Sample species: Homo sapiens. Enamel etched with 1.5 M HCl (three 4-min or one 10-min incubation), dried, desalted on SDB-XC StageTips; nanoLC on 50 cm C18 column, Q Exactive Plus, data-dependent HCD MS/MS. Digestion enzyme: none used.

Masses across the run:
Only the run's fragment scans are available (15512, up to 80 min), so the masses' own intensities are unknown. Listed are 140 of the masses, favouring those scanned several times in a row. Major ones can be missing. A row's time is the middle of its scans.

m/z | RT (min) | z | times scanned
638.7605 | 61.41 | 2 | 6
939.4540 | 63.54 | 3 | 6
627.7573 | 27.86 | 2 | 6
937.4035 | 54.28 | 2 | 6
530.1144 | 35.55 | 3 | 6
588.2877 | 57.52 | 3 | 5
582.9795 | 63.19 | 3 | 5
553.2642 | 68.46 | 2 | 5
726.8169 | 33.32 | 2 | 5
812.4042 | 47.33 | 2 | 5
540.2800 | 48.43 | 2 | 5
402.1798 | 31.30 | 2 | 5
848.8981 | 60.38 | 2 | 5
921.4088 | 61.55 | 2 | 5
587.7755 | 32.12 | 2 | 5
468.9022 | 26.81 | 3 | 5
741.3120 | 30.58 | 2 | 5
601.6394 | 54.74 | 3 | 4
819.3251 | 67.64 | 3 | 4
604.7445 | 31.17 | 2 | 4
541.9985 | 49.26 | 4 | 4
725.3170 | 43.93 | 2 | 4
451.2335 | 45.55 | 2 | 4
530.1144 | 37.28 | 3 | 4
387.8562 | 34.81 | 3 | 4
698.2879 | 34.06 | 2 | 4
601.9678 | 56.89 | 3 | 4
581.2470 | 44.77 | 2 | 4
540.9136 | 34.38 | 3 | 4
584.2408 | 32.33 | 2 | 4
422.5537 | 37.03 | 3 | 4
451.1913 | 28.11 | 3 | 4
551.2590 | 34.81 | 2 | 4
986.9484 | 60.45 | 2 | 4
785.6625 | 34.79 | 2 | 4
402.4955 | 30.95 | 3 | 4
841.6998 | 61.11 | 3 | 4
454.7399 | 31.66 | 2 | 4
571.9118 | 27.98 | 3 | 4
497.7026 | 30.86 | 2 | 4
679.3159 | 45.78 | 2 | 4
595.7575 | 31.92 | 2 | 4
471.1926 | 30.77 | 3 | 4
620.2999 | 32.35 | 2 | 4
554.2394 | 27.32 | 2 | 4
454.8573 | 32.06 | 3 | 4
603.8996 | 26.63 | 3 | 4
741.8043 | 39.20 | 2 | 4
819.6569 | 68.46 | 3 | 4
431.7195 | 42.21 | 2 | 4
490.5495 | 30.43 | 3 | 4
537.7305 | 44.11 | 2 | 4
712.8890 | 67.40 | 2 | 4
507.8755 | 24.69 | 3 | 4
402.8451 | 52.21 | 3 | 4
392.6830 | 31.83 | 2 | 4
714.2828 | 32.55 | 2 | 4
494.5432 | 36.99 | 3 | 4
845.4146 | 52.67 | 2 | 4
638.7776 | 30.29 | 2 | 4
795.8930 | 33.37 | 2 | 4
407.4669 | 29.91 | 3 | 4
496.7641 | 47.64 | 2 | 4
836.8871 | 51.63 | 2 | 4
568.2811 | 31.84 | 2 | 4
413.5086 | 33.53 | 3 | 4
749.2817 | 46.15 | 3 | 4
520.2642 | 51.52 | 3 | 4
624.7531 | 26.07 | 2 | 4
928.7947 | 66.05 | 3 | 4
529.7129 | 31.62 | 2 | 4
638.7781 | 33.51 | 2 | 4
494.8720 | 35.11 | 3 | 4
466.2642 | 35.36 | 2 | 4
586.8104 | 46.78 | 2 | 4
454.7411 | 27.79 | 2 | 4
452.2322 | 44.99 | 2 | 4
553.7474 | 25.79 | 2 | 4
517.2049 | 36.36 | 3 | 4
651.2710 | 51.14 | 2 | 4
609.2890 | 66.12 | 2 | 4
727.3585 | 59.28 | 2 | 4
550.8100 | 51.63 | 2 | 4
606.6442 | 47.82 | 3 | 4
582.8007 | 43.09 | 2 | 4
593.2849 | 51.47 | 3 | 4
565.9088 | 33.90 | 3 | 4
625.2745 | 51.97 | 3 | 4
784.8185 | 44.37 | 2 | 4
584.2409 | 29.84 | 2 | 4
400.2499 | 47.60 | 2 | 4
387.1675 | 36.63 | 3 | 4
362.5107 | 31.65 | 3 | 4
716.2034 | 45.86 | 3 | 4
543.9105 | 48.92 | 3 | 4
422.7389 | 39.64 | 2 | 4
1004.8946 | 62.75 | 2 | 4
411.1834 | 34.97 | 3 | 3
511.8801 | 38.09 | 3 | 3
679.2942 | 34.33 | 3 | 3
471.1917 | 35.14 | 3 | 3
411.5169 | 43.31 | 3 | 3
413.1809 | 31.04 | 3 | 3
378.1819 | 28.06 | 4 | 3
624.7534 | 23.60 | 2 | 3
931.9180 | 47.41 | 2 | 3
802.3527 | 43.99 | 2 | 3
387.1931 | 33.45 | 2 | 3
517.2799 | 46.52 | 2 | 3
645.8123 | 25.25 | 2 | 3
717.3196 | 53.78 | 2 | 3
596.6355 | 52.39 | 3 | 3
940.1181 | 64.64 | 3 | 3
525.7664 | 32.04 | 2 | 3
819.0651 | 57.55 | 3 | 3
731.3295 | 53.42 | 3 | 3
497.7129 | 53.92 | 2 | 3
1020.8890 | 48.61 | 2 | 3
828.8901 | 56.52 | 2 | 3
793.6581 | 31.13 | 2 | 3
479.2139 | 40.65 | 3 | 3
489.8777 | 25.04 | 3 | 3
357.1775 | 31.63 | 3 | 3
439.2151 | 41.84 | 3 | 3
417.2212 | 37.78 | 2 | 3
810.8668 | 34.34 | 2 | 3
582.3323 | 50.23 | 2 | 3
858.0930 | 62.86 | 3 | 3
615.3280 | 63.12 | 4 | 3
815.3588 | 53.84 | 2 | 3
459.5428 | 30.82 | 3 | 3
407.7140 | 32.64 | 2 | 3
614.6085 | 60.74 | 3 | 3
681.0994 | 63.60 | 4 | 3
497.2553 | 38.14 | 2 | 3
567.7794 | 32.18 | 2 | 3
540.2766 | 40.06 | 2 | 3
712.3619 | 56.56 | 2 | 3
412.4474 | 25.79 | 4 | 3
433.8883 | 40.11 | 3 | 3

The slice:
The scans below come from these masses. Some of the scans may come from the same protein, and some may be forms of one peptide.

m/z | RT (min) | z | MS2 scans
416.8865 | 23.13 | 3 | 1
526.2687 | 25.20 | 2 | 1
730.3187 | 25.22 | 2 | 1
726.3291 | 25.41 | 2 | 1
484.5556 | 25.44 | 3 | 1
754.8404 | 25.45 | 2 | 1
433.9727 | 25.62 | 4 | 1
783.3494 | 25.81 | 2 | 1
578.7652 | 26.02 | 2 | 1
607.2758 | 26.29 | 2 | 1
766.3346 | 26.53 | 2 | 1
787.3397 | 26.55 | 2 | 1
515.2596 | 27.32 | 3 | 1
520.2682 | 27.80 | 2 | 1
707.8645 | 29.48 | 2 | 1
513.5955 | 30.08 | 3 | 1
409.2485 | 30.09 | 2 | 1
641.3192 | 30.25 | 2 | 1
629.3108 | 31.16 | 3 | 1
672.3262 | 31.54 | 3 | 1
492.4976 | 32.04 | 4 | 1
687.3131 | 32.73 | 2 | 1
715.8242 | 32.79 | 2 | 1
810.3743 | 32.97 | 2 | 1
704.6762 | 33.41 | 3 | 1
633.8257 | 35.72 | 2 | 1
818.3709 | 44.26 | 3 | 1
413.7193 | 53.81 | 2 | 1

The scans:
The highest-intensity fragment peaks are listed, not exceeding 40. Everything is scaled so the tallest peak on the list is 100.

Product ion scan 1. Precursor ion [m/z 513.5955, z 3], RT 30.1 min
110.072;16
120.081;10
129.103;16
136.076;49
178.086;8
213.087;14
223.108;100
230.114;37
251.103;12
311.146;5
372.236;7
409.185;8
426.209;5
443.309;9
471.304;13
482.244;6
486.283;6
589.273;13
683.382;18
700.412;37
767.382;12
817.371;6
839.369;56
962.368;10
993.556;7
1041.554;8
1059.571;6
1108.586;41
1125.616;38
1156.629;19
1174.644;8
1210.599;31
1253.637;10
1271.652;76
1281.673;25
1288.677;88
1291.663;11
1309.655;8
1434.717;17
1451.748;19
Peptide: SYYPRGDSRKVPN (confidence 99%)
Protein: Enamelin (ENAM, Q9NRM1)
Labelled peaks:
136.076	immonium Y
213.087	y2-NH3
223.108	a2
230.114	y2
251.103	b2
372.236	SRK internal
426.209	PRGD internal
471.304	SRKV internal
683.382	y6-NH3
700.412	y6
839.369	b7
1108.586	y10-NH3
1125.616	y10
1210.599	b10
1271.652	y11-NH3
1281.673	a11
1288.677	y11
1291.663	b11-H2O
1309.655	b11
1434.717	y12-NH3
1451.748	y12

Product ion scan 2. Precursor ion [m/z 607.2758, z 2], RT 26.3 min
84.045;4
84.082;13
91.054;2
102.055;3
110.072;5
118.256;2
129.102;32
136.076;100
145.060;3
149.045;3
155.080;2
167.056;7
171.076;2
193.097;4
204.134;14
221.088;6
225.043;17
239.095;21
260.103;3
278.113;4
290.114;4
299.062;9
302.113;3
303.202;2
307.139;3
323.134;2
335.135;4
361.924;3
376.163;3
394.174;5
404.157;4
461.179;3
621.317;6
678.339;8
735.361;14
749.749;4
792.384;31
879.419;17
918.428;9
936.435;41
Peptide: GGYGSGGGGSSSVKG (confidence 99%)
Protein: Keratin, type II cytoskeletal 2 epidermal (KRT2, P35908) (or a close relative), a common contaminant
Labelled peaks:
84.082	immonium K-NH3
136.076	immonium Y
145.060	GS internal
204.134	y2
260.103	b3-H2O
278.113	b3
303.202	y3
307.139	a4
335.135	b4
404.157	b5-H2O
461.179	b6-H2O
621.317	y7
678.339	y8
735.361	y9
792.384	y10
879.419	y11
918.428	y12-H2O
936.435	y12

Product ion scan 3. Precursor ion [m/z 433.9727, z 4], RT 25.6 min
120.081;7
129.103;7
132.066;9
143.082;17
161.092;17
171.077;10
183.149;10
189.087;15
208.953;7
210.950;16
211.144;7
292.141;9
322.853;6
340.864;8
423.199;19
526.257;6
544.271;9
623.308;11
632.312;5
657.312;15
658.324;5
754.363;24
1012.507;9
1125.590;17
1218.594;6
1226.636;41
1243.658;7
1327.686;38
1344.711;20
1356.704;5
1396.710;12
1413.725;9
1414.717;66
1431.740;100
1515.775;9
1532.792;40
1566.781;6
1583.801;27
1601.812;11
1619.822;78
Peptide: (ac)-ASTSTTIRSHSSSRRG (confidence 90%)
Protein: Keratin, type II cytoskeletal 6B (KRT6B, P04259) (or a close relative), a common contaminant
Labelled peaks:
161.092	ST-CO internal
171.077	ST-H2O internal
189.087	ST internal
632.312	y6-NH3
1012.507	y9-NH3
1125.590	y10-NH3
1226.636	y11-NH3
1243.658	y11
1327.686	y12-NH3
1344.711	y12
1413.725	y13-H2O
1414.717	y13-NH3
1431.740	y13
1515.775	y14-NH3
1532.792	y14
1601.812	y15-H2O
1619.822	y15

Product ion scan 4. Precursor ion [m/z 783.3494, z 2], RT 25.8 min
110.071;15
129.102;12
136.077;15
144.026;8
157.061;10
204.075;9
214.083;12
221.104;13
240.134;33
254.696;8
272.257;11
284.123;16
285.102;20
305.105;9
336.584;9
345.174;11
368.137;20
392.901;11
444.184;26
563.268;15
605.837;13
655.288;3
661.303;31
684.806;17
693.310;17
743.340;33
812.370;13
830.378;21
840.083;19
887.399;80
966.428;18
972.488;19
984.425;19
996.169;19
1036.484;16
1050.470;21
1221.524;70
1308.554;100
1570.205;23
Peptide: GSISGGGYGSGGGKHSSGG (confidence 90%)
Protein: Keratin, type II cytoskeletal 2 epidermal (KRT2, P35908) (or a close relative), a common contaminant
Labelled peaks:
110.071	immonium H
136.077	immonium Y
240.134	b3-H2O
345.174	b4
444.184	y5
661.303	b8-H2O
743.340	y9
812.370	y10-H2O
830.378	y10
887.399	y11
1050.470	y12
1221.524	y15
1308.554	y16

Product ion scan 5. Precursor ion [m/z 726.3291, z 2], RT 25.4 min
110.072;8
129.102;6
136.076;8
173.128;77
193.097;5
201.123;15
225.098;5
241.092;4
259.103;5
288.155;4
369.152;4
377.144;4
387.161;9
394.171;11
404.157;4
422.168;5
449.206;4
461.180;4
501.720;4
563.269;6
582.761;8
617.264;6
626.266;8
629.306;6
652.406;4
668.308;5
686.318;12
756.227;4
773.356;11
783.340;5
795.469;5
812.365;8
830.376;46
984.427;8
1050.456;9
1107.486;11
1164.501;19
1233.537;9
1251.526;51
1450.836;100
Compared with scan 4, the neutral mass is about 114.04 Da lighter. Shifted by that mass: scan 4's y9 to 629.306 (y7 here), y11 to 773.356 (y9 here), y15 to 1107.486 (y13 here).
Peptide: SISGGGYGSGGGKHSSG (confidence 99%)
Protein: Keratin, type II cytoskeletal 2 epidermal (KRT2, P35908) (or a close relative), a common contaminant
Labelled peaks:
110.072	immonium H
136.076	immonium Y
173.128	a2
201.123	b2
225.098	HS internal
259.103	SGGG internal
288.155	b3
369.152	y4-H2O
387.161	y4
582.761	y14²⁺
617.264	y15-H2O²⁺
626.266	y15²⁺
629.306	y7
668.308	y8-H2O
686.318	y8
773.356	y9
812.365	y10-H2O
830.376	y10
1050.456	y12
1107.486	y13
1164.501	y14
1233.537	y15-H2O
1251.526	y15

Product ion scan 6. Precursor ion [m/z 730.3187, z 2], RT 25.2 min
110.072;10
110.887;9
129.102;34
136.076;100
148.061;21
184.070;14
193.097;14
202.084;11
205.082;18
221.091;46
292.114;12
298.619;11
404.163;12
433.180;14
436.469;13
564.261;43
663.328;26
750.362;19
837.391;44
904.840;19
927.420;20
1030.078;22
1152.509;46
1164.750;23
Peptide: YGSGGGGSSSVKGSSGE (confidence 99%)
Protein: Keratin, type II cytoskeletal 2 epidermal (KRT2, P35908) (or a close relative), a common contaminant
Labelled peaks:
136.076	immonium Y
148.061	y1
184.070	GSG-H2O internal
193.097	a2
202.084	GSG internal
205.082	y2
221.091	b2
292.114	y3
564.261	y6
663.328	y7
750.362	y8
837.391	y9
1152.509	y14

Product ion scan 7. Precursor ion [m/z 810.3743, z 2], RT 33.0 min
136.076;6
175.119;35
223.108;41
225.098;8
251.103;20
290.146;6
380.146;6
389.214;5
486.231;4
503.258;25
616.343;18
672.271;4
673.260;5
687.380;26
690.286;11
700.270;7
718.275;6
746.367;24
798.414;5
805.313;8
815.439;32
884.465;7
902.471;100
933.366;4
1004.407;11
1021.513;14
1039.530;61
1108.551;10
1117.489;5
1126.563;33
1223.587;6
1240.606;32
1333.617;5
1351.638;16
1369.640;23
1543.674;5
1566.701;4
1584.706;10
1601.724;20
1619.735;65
Peptide: SYENSHSQAINVDR (confidence 99%)
Protein: Amelogenin, Y isoform (AMELY, Q99218)
Labelled peaks:
136.076	immonium Y
175.119	y1
223.108	a2
225.098	SH internal
251.103	b2
290.146	y2
380.146	b3
389.214	y3
486.231	y4-NH3
503.258	y4
616.343	y5
687.380	y6
690.286	a6
700.270	b6-H2O
718.275	b6
798.414	y7-NH3
805.313	b7
815.439	y7
884.465	y8-H2O
902.471	y8
933.366	b8
1004.407	b9
1021.513	y9-H2O
1039.530	y9
1108.551	y10-H2O
1117.489	b10
1126.563	y10
1223.587	y11-NH3
1240.606	y11
1351.638	y12-H2O
1369.640	y12
1619.735	precursor

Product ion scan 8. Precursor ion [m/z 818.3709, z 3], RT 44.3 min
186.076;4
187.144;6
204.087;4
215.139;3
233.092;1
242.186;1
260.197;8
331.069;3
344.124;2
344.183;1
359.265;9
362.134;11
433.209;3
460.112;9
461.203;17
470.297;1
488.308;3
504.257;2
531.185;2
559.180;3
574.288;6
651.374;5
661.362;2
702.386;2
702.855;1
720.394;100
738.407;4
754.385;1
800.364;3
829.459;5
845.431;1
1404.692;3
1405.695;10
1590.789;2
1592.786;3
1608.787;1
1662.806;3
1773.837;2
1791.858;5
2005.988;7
Peptide: unassigned

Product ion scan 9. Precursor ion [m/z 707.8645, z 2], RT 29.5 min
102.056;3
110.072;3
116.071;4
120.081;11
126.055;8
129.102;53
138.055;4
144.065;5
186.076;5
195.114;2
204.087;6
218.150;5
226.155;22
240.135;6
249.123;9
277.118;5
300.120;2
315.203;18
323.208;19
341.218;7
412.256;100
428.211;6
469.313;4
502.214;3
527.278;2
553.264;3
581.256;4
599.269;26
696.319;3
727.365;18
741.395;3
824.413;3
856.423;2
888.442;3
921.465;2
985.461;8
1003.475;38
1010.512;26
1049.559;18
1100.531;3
Peptide: FEKPKEEDPPKA (confidence 99%)
Protein: Enamelin (ENAM, Q9NRM1)
Labelled peaks:
102.056	immonium E
120.081	immonium F
195.114	PP internal
218.150	y2
226.155	KP internal
249.123	a2
277.118	b2
315.203	y3
323.208	PPK internal
412.256	y4
502.214	KEED internal
527.278	y5
599.269	PKEED internal
696.319	PKEEDP internal
741.395	b6-H2O
888.442	b7
985.461	b8-H2O
1003.475	b8
1010.512	y9
1100.531	b9

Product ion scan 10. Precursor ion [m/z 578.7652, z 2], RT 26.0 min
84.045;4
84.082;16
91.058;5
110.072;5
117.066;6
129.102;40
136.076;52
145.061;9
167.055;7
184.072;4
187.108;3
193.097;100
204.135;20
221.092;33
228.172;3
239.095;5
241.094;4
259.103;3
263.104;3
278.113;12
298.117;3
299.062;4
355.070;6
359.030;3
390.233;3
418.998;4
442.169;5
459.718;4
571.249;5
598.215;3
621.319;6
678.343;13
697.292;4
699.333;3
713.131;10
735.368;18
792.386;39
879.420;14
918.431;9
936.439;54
Relative to scan 2, the neutral mass is about 57.02 Da lighter. Recurring here: that scan's y2, y7, y8, y9, y10, y11 and y12. Moved by the same mass: that scan's b3 to 221.092 (b2 here), b4 to 278.113 (b3 here).
Peptide: GYGSGGGGSSSVKG (confidence 99%)
Protein: Keratin, type II cytoskeletal 2 epidermal (KRT2, P35908) (or a close relative), a common contaminant
Labelled peaks:
84.082	immonium K-NH3
117.066	GS-CO internal
136.076	immonium Y
145.061	GS internal
187.108	y2-NH3
193.097	a2
204.135	y2
221.092	b2
228.172	VK internal
259.103	GSGG internal
278.113	b3
390.233	y4
459.718	y12-H2O²⁺
621.319	y7
678.343	y8
735.368	y9
792.386	y10
879.420	y11
918.431	y12-H2O
936.439	y12

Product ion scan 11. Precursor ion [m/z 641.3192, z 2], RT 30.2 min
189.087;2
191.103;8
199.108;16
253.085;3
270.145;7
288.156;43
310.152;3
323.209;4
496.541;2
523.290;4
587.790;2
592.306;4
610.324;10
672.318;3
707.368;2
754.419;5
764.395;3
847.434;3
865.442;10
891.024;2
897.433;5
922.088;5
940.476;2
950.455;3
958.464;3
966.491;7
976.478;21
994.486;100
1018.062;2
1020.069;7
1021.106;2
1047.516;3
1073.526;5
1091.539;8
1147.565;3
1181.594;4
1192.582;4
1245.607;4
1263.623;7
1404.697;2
Peptide: PPKAESPGTEPTA (confidence 99%)
Protein: Enamelin (ENAM, Q9NRM1)
Labelled peaks:
191.103	y2
199.108	PT internal
270.145	y3-H2O
288.156	y3
323.209	b3
523.290	b5
587.790	b12-H2O²⁺
592.306	b6-H2O
610.324	b6
672.318	y7
707.368	b7
764.395	b8
847.434	b9-H2O
865.442	b9
966.491	a10
976.478	b10-H2O
994.486	b10
1073.526	b11-H2O
1091.539	b11
1192.582	b12

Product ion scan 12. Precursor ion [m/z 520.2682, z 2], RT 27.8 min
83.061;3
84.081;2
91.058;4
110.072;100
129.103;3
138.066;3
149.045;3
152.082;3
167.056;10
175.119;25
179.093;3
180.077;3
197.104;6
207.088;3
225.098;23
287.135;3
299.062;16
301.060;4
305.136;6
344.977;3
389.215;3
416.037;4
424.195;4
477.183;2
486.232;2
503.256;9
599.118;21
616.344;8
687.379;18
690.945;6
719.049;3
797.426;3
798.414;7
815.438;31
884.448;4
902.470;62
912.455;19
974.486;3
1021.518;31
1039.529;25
Relative to scan 7, the neutral mass is about 580.21 Da lighter. Shared peaks include scan 7's y1, y3, y4, y5, y6, y7 and y8. Shifted by that mass: scan 7's b7 to 225.098 (b2 here), b9 to 424.195 (b4 here).
Peptide: HSQAINVDR (confidence 99%)
Protein: Amelogenin, Y isoform (AMELY, Q99218)
Labelled peaks:
110.072	immonium H
175.119	y1
197.104	a2
207.088	b2-H2O
225.098	b2
287.135	SQA internal
389.215	y3
424.195	b4
486.232	y4-NH3
503.256	y4
616.344	y5
687.379	y6
797.426	y7-H2O
798.414	y7-NH3
815.438	y7
902.470	y8
1039.529	precursor

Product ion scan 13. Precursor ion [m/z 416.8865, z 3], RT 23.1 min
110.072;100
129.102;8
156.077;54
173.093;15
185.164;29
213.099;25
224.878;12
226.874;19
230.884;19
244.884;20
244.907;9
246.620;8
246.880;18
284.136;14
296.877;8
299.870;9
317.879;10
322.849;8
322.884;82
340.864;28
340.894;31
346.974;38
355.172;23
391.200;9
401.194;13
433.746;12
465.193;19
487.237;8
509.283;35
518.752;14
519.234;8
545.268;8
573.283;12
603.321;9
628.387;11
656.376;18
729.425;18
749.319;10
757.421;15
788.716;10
Peptide: LVARSETHAAGH (confidence 99%)
Protein: Secretogranin-1 (CHGB, P05060)
Labelled peaks:
110.072	immonium H
156.077	y1
185.164	a2
213.099	y2
246.620	y5²⁺
284.136	y3
355.172	y4
518.752	y10²⁺
656.376	b6
729.425	a7
757.421	b7

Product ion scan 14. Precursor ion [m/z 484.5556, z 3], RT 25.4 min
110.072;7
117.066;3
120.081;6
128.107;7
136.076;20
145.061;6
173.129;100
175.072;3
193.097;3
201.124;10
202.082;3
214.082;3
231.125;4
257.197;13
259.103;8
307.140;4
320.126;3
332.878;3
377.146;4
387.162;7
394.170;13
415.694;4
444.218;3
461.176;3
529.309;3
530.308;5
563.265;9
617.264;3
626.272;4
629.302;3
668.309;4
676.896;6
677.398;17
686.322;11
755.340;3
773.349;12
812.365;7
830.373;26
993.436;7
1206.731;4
The same neutral mass as scan 5, at another charge and at about the same time. The peaks in common include scan 5's b2, y4, y7, y8, y9, y10 and y15²⁺.
Peptide: SISGGGYGSGGGKHSSG (confidence 90%)
Protein: Keratin, type II cytoskeletal 2 epidermal (KRT2, P35908) (or a close relative), a common contaminant
Labelled peaks:
110.072	immonium H
136.076	immonium Y
145.061	y2-H2O
173.129	a2
175.072	SS internal
201.124	b2
202.082	SGG internal
259.103	SGGG internal
387.162	y4
415.694	y10²⁺
617.264	y15-H2O²⁺
626.272	y15²⁺
629.302	y7
668.309	y8-H2O
686.322	y8
755.340	y9-H2O
773.349	y9
812.365	y10-H2O
830.373	y10
993.436	y11

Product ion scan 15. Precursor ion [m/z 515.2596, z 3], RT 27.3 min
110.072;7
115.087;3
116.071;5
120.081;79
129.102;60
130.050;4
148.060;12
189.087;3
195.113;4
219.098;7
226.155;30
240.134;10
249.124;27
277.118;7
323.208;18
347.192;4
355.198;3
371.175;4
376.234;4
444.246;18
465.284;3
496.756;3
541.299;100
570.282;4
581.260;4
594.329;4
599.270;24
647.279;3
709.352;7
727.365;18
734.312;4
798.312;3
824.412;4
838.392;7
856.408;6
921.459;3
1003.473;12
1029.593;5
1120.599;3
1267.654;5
Compared with scan 9, this peptide measures about 129.04 Da heavier. Recurring here: scan 9's b2 and b8. Moved by the same mass: that scan's y2 to 347.192 (y3 here), y3 to 444.246 (y4 here), y4 to 541.299 (y5 here).
Peptide: FEKPKEEDPPKAE (confidence 99%)
Protein: Enamelin (ENAM, Q9NRM1)
Labelled peaks:
120.081	immonium F
130.050	y1-H2O
148.060	y1
195.113	PP internal
219.098	y2
226.155	KP internal
249.124	a2
277.118	b2
323.208	PPK internal
347.192	y3
355.198	EKP internal
444.246	y4
541.299	y5
570.282	y10²⁺
599.270	PKEED internal
1003.473	b8
1267.654	y11

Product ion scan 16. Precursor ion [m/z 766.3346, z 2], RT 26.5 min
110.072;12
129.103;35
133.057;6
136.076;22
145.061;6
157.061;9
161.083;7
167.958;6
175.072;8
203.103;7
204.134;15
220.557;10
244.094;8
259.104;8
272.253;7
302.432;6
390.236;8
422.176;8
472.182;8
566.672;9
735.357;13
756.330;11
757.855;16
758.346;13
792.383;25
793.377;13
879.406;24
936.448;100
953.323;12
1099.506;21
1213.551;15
Against scan 2, the neutral mass is about 318.12 Da heavier. Recurring here: that scan's y2, y9, y10, y11 and y12.
Peptide: SSSGGGYGSGGGGSSSVKG (confidence 99%)
Protein: Keratin, type II cytoskeletal 2 epidermal (KRT2, P35908) (or a close relative), a common contaminant
Labelled peaks:
136.076	immonium Y
145.061	SG internal
157.061	b2-H2O
175.072	b2
204.134	y2
244.094	b3-H2O
259.104	SGGG internal
390.236	y4
735.357	y9
792.383	y10
879.406	y11
936.448	y12
1099.506	y13
1213.551	y15

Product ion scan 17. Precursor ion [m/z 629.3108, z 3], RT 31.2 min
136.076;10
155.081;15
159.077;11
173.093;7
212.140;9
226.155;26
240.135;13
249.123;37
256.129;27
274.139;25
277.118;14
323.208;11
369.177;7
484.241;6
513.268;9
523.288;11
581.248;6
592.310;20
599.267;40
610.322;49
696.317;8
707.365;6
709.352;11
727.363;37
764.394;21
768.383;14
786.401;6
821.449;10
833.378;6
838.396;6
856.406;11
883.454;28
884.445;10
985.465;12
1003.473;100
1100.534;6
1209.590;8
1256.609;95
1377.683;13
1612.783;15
Relative to scan 15, the neutral mass is about 342.15 Da heavier. Shared peaks include scan 15's b2 and b8. Shifted by that mass: scan 15's y4 to 786.401 (y8 here), y5 to 883.454 (y9 here).
Peptide: FEKPKEEDPPKAESPGT (confidence 90%)
Protein: Enamelin (ENAM, Q9NRM1)
Labelled peaks:
159.077	y2-H2O
249.123	a2
256.129	y3-H2O
274.139	y3
277.118	b2
323.208	PPK internal
484.241	PKEE internal
513.268	PKAES internal
523.288	PPKAE internal
599.267	PKEED internal
610.322	PPKAES internal
696.317	PKEEDP internal
768.383	y8-H2O
786.401	y8
883.454	y9
985.465	b8-H2O
1003.473	b8
1100.534	b9
1612.783	b14

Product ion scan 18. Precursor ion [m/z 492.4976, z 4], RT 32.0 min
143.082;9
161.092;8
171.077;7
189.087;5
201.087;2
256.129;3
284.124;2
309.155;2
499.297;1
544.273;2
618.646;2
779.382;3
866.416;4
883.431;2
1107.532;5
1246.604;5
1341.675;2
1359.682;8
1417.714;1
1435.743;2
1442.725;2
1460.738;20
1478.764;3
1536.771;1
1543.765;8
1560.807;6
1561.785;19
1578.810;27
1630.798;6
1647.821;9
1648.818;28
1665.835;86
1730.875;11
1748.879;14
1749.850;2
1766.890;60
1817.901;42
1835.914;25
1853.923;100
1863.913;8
Compared with scan 3, the neutral mass is about 234.10 Da heavier. Shifted by that mass: that scan's y12 to 1578.810 (y14 here), y13 to 1665.835 (y15 here), y14 to 1766.890 (y16 here), y15 to 1853.923 (y17 here).
Peptide: (ac)-ASTSTTIRSHSSSRRGFS (confidence 90%)
Protein: Keratin, type II cytoskeletal 6B (KRT6B, P04259) (or a close relative), a common contaminant
Labelled peaks:
161.092	ST-CO internal
171.077	ST-H2O internal
189.087	ST internal
201.087	b2
284.124	b3-H2O
618.646	y17³⁺
779.382	y7-NH3
866.416	y8-NH3
883.431	y8
1107.532	y10
1246.604	y11-NH3
1359.682	y12-NH3
1460.738	y13-NH3
1560.807	y14-H2O
1561.785	y14-NH3
1578.810	y14
1647.821	y15-H2O
1648.818	y15-NH3
1665.835	y15
1748.879	y16-H2O
1749.850	y16-NH3
1766.890	y16
1835.914	y17-H2O
1853.923	y17

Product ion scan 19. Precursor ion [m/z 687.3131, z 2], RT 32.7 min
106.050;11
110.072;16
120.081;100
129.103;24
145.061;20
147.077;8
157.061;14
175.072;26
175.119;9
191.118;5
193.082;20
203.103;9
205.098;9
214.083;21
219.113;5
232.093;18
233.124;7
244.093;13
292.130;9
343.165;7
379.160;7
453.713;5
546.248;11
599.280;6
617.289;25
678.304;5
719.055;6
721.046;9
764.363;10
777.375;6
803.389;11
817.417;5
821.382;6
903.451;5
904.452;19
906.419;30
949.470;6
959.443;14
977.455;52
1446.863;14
Peptide: SSSVKGSSGEAFGSS (confidence 90%)
Protein: Keratin, type II cytoskeletal 2 epidermal (KRT2, P35908) (or a close relative), a common contaminant
Labelled peaks:
106.050	y1
120.081	immonium F
145.061	GS internal
147.077	a2
157.061	b2-H2O
175.072	b2
191.118	AF-CO internal
193.082	y2
205.098	FG internal
219.113	AF internal
232.093	y3-H2O
244.093	b3-H2O
292.130	FGS internal
343.165	b4-H2O
379.160	y4-H2O
453.713	b10²⁺
678.304	precursor-H2O²⁺
777.375	b9
906.419	b10
959.443	b11-H2O
977.455	b11

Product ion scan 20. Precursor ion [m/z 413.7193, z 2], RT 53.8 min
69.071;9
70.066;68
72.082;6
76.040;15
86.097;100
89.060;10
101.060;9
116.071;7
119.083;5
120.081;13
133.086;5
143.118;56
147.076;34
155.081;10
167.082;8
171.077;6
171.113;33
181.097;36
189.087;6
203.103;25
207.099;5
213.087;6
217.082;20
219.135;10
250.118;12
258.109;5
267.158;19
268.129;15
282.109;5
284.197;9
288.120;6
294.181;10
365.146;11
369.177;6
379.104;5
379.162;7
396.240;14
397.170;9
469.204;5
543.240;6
Peptide: unidentified

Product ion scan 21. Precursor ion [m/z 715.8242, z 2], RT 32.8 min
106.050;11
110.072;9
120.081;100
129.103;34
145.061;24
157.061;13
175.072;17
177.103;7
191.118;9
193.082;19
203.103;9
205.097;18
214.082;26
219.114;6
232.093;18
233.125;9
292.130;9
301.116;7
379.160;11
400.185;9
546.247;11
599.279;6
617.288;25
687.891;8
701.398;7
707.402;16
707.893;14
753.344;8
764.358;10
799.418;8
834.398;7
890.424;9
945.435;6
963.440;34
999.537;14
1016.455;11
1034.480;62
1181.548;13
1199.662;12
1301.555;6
Relative to scan 19, this peptide measures about 57.02 Da heavier. The peaks in common include scan 19's y1 and y2. Shifted by that mass: that scan's b2 to 232.093 (b3 here), b9 to 834.398 (b10 here), b10 to 963.440 (b11 here), b11 to 1034.480 (b12 here).
Peptide: GSSSVKGSSGEAFGSS (confidence 99%)
Protein: Keratin, type II cytoskeletal 2 epidermal (KRT2, P35908) (or a close relative), a common contaminant
Labelled peaks:
106.050	y1
120.081	immonium F
145.061	b2
175.072	y2-H2O
177.103	FG-CO internal
191.118	AF-CO internal
193.082	y2
205.097	FG internal
214.082	b3-H2O
219.114	AF internal
232.093	b3
292.130	FGS internal
301.116	b4-H2O
379.160	y4-H2O
400.185	b5-H2O
834.398	b10
945.435	b11-H2O
963.440	b11
1034.480	b12
1181.548	b13

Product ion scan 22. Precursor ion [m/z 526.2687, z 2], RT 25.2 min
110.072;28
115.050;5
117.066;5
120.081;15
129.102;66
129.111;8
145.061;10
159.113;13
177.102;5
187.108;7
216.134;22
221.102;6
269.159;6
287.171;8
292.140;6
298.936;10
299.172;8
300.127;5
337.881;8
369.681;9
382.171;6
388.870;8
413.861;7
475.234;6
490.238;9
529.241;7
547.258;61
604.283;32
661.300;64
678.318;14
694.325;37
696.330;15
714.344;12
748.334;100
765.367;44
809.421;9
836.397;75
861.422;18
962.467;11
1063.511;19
Peptide: SKAAFGGSGGRG (confidence 90%)
Protein: Keratin, type II cytoskeletal 2 epidermal (KRT2, P35908) (or a close relative), a common contaminant
Labelled peaks:
115.050	GG internal
117.066	GS-CO internal
120.081	immonium F
145.061	GS internal
216.134	b2
269.159	b3-H2O
287.171	b3
490.238	y6
529.241	y7-H2O
547.258	y7
694.325	y8
748.334	y9-NH3
765.367	y9
836.397	y10

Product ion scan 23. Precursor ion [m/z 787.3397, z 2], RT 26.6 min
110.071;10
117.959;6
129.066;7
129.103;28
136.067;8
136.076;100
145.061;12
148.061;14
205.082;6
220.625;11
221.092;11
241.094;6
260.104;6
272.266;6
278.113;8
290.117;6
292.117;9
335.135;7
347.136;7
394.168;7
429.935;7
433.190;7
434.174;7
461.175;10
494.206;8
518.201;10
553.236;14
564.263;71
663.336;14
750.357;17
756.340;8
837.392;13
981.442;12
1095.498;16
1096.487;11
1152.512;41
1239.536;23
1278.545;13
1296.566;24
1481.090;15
Against scan 6, the neutral mass is about 114.04 Da heavier. The peaks in common include scan 6's y1, y2, y3, y6, y7, y8, y9 and y14. Moved by the same mass: scan 6's b2 to 335.135 (b4 here).
Peptide: GGYGSGGGGSSSVKGSSGE (confidence 99%)
Protein: Keratin, type II cytoskeletal 2 epidermal (KRT2, P35908) (or a close relative), a common contaminant
Labelled peaks:
136.076	immonium Y
145.061	GS internal
148.061	y1
205.082	y2
221.092	GY internal
260.104	b3-H2O
278.113	b3
292.117	y3
335.135	b4
461.175	b6-H2O
518.201	b7-H2O
564.263	y6
663.336	y7
750.357	y8
837.392	y9
981.442	y11
1095.498	y13
1152.512	y14
1239.536	y15
1278.545	y16-H2O
1296.566	y16

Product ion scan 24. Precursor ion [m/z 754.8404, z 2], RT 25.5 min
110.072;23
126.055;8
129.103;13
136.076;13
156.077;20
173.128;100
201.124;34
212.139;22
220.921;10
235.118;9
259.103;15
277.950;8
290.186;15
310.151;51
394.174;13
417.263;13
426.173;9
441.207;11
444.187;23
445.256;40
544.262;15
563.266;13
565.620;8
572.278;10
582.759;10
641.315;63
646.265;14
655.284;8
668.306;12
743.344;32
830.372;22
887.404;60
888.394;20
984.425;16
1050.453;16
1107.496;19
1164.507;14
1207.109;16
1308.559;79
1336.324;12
Against scan 4, this peptide measures about 57.02 Da lighter. Recurring here: scan 4's y5, y9, y10, y11, y12 and y16. Shifted by that mass: scan 4's y15 to 1164.507 (y14 here).
Peptide: SISGGGYGSGGGKHSSGG (confidence 99%)
Protein: Keratin, type II cytoskeletal 2 epidermal (KRT2, P35908) (or a close relative), a common contaminant
Labelled peaks:
110.072	immonium H
136.076	immonium Y
173.128	a2
201.124	b2
259.103	SGGG internal
426.173	y5-H2O
441.207	b6-H2O
444.187	y5
572.278	y6
582.759	y14²⁺
646.265	y16-NH3²⁺
668.306	y8-H2O
743.344	y9
830.372	y10
887.404	y11
1050.453	y12
1107.496	y13
1164.507	y14
1308.559	y16

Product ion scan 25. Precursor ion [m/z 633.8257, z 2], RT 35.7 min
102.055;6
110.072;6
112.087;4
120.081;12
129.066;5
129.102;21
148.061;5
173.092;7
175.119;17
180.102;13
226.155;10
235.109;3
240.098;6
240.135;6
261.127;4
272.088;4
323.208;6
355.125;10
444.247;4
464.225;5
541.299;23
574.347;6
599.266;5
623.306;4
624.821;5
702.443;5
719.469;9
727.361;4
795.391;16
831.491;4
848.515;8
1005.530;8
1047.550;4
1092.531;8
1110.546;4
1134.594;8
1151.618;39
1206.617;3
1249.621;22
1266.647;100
Peptide: DSSEEKFLRR (confidence 90%)
Protein: Statherin (STATH, P02808)
Labelled peaks:
102.055	immonium E
112.087	immonium R-NH3
120.081	immonium F
175.119	y1
272.088	b3-H2O
574.347	y4-NH3
624.821	precursor-H2O²⁺
702.443	y5-NH3
719.469	y5
831.491	y6-NH3
848.515	y6
1092.531	b9
1134.594	y9-NH3
1151.618	y9
1266.647	precursor

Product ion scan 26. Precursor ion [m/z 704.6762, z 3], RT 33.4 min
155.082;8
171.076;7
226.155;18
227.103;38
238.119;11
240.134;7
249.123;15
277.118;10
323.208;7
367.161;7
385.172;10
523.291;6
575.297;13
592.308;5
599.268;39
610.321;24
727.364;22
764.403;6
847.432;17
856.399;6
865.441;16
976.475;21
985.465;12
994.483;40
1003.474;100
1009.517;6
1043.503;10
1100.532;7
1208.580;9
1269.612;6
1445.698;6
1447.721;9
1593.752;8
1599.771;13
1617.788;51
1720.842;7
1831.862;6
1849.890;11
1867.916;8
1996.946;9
Against scan 17, this peptide measures about 226.10 Da heavier. Recurring here: that scan's b2, b8 and b9.
Peptide: FEKPKEEDPPKAESPGTEP (confidence 90%)
Protein: Enamelin (ENAM, Q9NRM1)
Labelled peaks:
155.082	PG internal
226.155	KP internal
227.103	y2-H2O
249.123	a2
277.118	b2
323.208	PPK internal
385.172	y4-H2O
523.291	PPKAE internal
599.268	PKEED internal
610.321	PPKAES internal
985.465	b8-H2O
994.483	y10-H2O
1003.474	b8
1100.532	b9
1593.752	y15-NH3
1849.890	b17-H2O
1867.916	b17
1996.946	b18

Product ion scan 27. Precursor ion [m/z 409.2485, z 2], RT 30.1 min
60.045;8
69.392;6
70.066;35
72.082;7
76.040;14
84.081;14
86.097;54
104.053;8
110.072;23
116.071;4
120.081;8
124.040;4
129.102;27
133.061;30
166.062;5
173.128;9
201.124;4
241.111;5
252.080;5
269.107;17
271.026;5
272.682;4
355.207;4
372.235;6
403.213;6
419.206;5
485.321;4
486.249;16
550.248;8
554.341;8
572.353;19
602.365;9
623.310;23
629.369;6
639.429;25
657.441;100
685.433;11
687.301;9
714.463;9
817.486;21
Peptide: SKRISIGG (confidence 95%)
Protein: Keratin, type II cytoskeletal 6B (KRT6B, P04259) (or a close relative), a common contaminant
Labelled peaks:
60.045	a1
76.040	y1
84.081	immonium K-NH3
86.097	immonium L/I
133.061	y2
355.207	b3-NH3
372.235	b3
485.321	b4
554.341	b5-H2O
572.353	b5
602.365	y6
657.441	a6
685.433	b6
817.486	precursor

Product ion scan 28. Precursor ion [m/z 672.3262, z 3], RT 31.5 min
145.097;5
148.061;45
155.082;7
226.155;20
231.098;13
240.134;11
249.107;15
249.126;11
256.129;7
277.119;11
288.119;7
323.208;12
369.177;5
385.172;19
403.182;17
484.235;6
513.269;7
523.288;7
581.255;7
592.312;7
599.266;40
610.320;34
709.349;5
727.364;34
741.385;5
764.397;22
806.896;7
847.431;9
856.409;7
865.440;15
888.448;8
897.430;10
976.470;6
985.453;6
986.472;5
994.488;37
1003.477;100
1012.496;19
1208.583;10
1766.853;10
Compared with scan 17, the neutral mass is about 129.05 Da heavier. Shared peaks include scan 17's b2 and b8. Shifted by that mass: scan 17's y3 to 403.182 (y4 here), y9 to 1012.496 (y10 here).
Peptide: FEKPKEEDPPKAESPGTE (confidence 90%)
Protein: Enamelin (ENAM, Q9NRM1)
Labelled peaks:
148.061	y1
155.082	PG internal
226.155	KP internal
231.098	y2-H2O
249.107	y2
249.126	a2
256.129	PGT internal
277.119	b2
288.119	y3-H2O
323.208	PPK internal
385.172	y4-H2O
403.182	y4
513.269	PKAES internal
523.288	PPKAE internal
599.266	PKEED internal
610.320	PPKAES internal
741.385	b6-H2O
806.896	b14²⁺
888.448	b7
897.430	y9-H2O
985.453	b8-H2O
994.488	y10-H2O
1003.477	b8
1012.496	y10
1766.853	b16

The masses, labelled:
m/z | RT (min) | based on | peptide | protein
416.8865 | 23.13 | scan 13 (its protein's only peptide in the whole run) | LVARSETHAAGH | CHGB (rests on one peptide)
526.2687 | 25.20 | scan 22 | SKAAFGGSGGRG | KRT2 (or a close relative), a contaminant
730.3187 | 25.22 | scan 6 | YGSGGGGSSSVKGSSGE | KRT2 (or a close relative), a contaminant
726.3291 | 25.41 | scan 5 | SISGGGYGSGGGKHSSG | KRT2 (or a close relative), a contaminant
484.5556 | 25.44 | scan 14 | SISGGGYGSGGGKHSSG | KRT2 (or a close relative), a contaminant
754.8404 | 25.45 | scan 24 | SISGGGYGSGGGKHSSGG | KRT2 (or a close relative), a contaminant
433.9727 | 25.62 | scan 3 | (ac)-ASTSTTIRSHSSSRRG | KRT6B (or a close relative), a contaminant
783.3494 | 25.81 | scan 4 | GSISGGGYGSGGGKHSSGG | KRT2 (or a close relative), a contaminant
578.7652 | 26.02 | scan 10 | GYGSGGGGSSSVKG | KRT2 (or a close relative), a contaminant
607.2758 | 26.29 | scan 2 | GGYGSGGGGSSSVKG | KRT2 (or a close relative), a contaminant
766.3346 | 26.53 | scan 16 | SSSGGGYGSGGGGSSSVKG | KRT2 (or a close relative), a contaminant
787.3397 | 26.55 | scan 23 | GGYGSGGGGSSSVKGSSGE | KRT2 (or a close relative), a contaminant
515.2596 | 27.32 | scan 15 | FEKPKEEDPPKAE | ENAM
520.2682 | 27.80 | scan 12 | HSQAINVDR | AMELY
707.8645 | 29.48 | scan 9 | FEKPKEEDPPKA | ENAM
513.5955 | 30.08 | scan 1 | SYYPRGDSRKVPN | ENAM
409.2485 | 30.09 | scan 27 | SKRISIGG | KRT6B (or a close relative), a contaminant
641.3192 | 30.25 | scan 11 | PPKAESPGTEPTA | ENAM
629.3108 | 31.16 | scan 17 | FEKPKEEDPPKAESPGT | ENAM
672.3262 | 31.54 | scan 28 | FEKPKEEDPPKAESPGTE | ENAM
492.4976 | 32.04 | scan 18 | (ac)-ASTSTTIRSHSSSRRGFS | KRT6B (or a close relative), a contaminant
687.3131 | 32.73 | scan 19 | SSSVKGSSGEAFGSS | KRT2 (or a close relative), a contaminant
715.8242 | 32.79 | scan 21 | GSSSVKGSSGEAFGSS | KRT2 (or a close relative), a contaminant
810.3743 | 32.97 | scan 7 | SYENSHSQAINVDR | AMELY
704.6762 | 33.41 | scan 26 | FEKPKEEDPPKAESPGTEP | ENAM
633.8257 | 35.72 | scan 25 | DSSEEKFLRR | STATH
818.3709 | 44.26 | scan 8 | no label | -
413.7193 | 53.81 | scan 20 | no label | -

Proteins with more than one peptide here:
- Scans 1, 9, 11, 15, 17, 26 and 28: 7 peptides of Enamelin (ENAM, Q9NRM1). These scans cover residues 224-244 and 494-506 of its 1142 residues.
- Scans 2, 4, 5, 6, 10, 14, 16, 19, 21, 22, 23 and 24: 11 peptides of Keratin, type II cytoskeletal 2 epidermal (KRT2, P35908), a common contaminant. These scans cover residues 514-525, 582-600 and 606-633 of its 639 residues.
- Scans 3, 18 and 27: 3 peptides of Keratin, type II cytoskeletal 6B (KRT6B, P04259), a common contaminant. These scans cover residues 2-19 and 67-74 of its 564 residues. Each could also come from a close relative.
- Scans 7 and 12: 2 peptides of Amelogenin, Y isoform (AMELY, Q99218). These scans cover residues 32-45 of its 206 residues.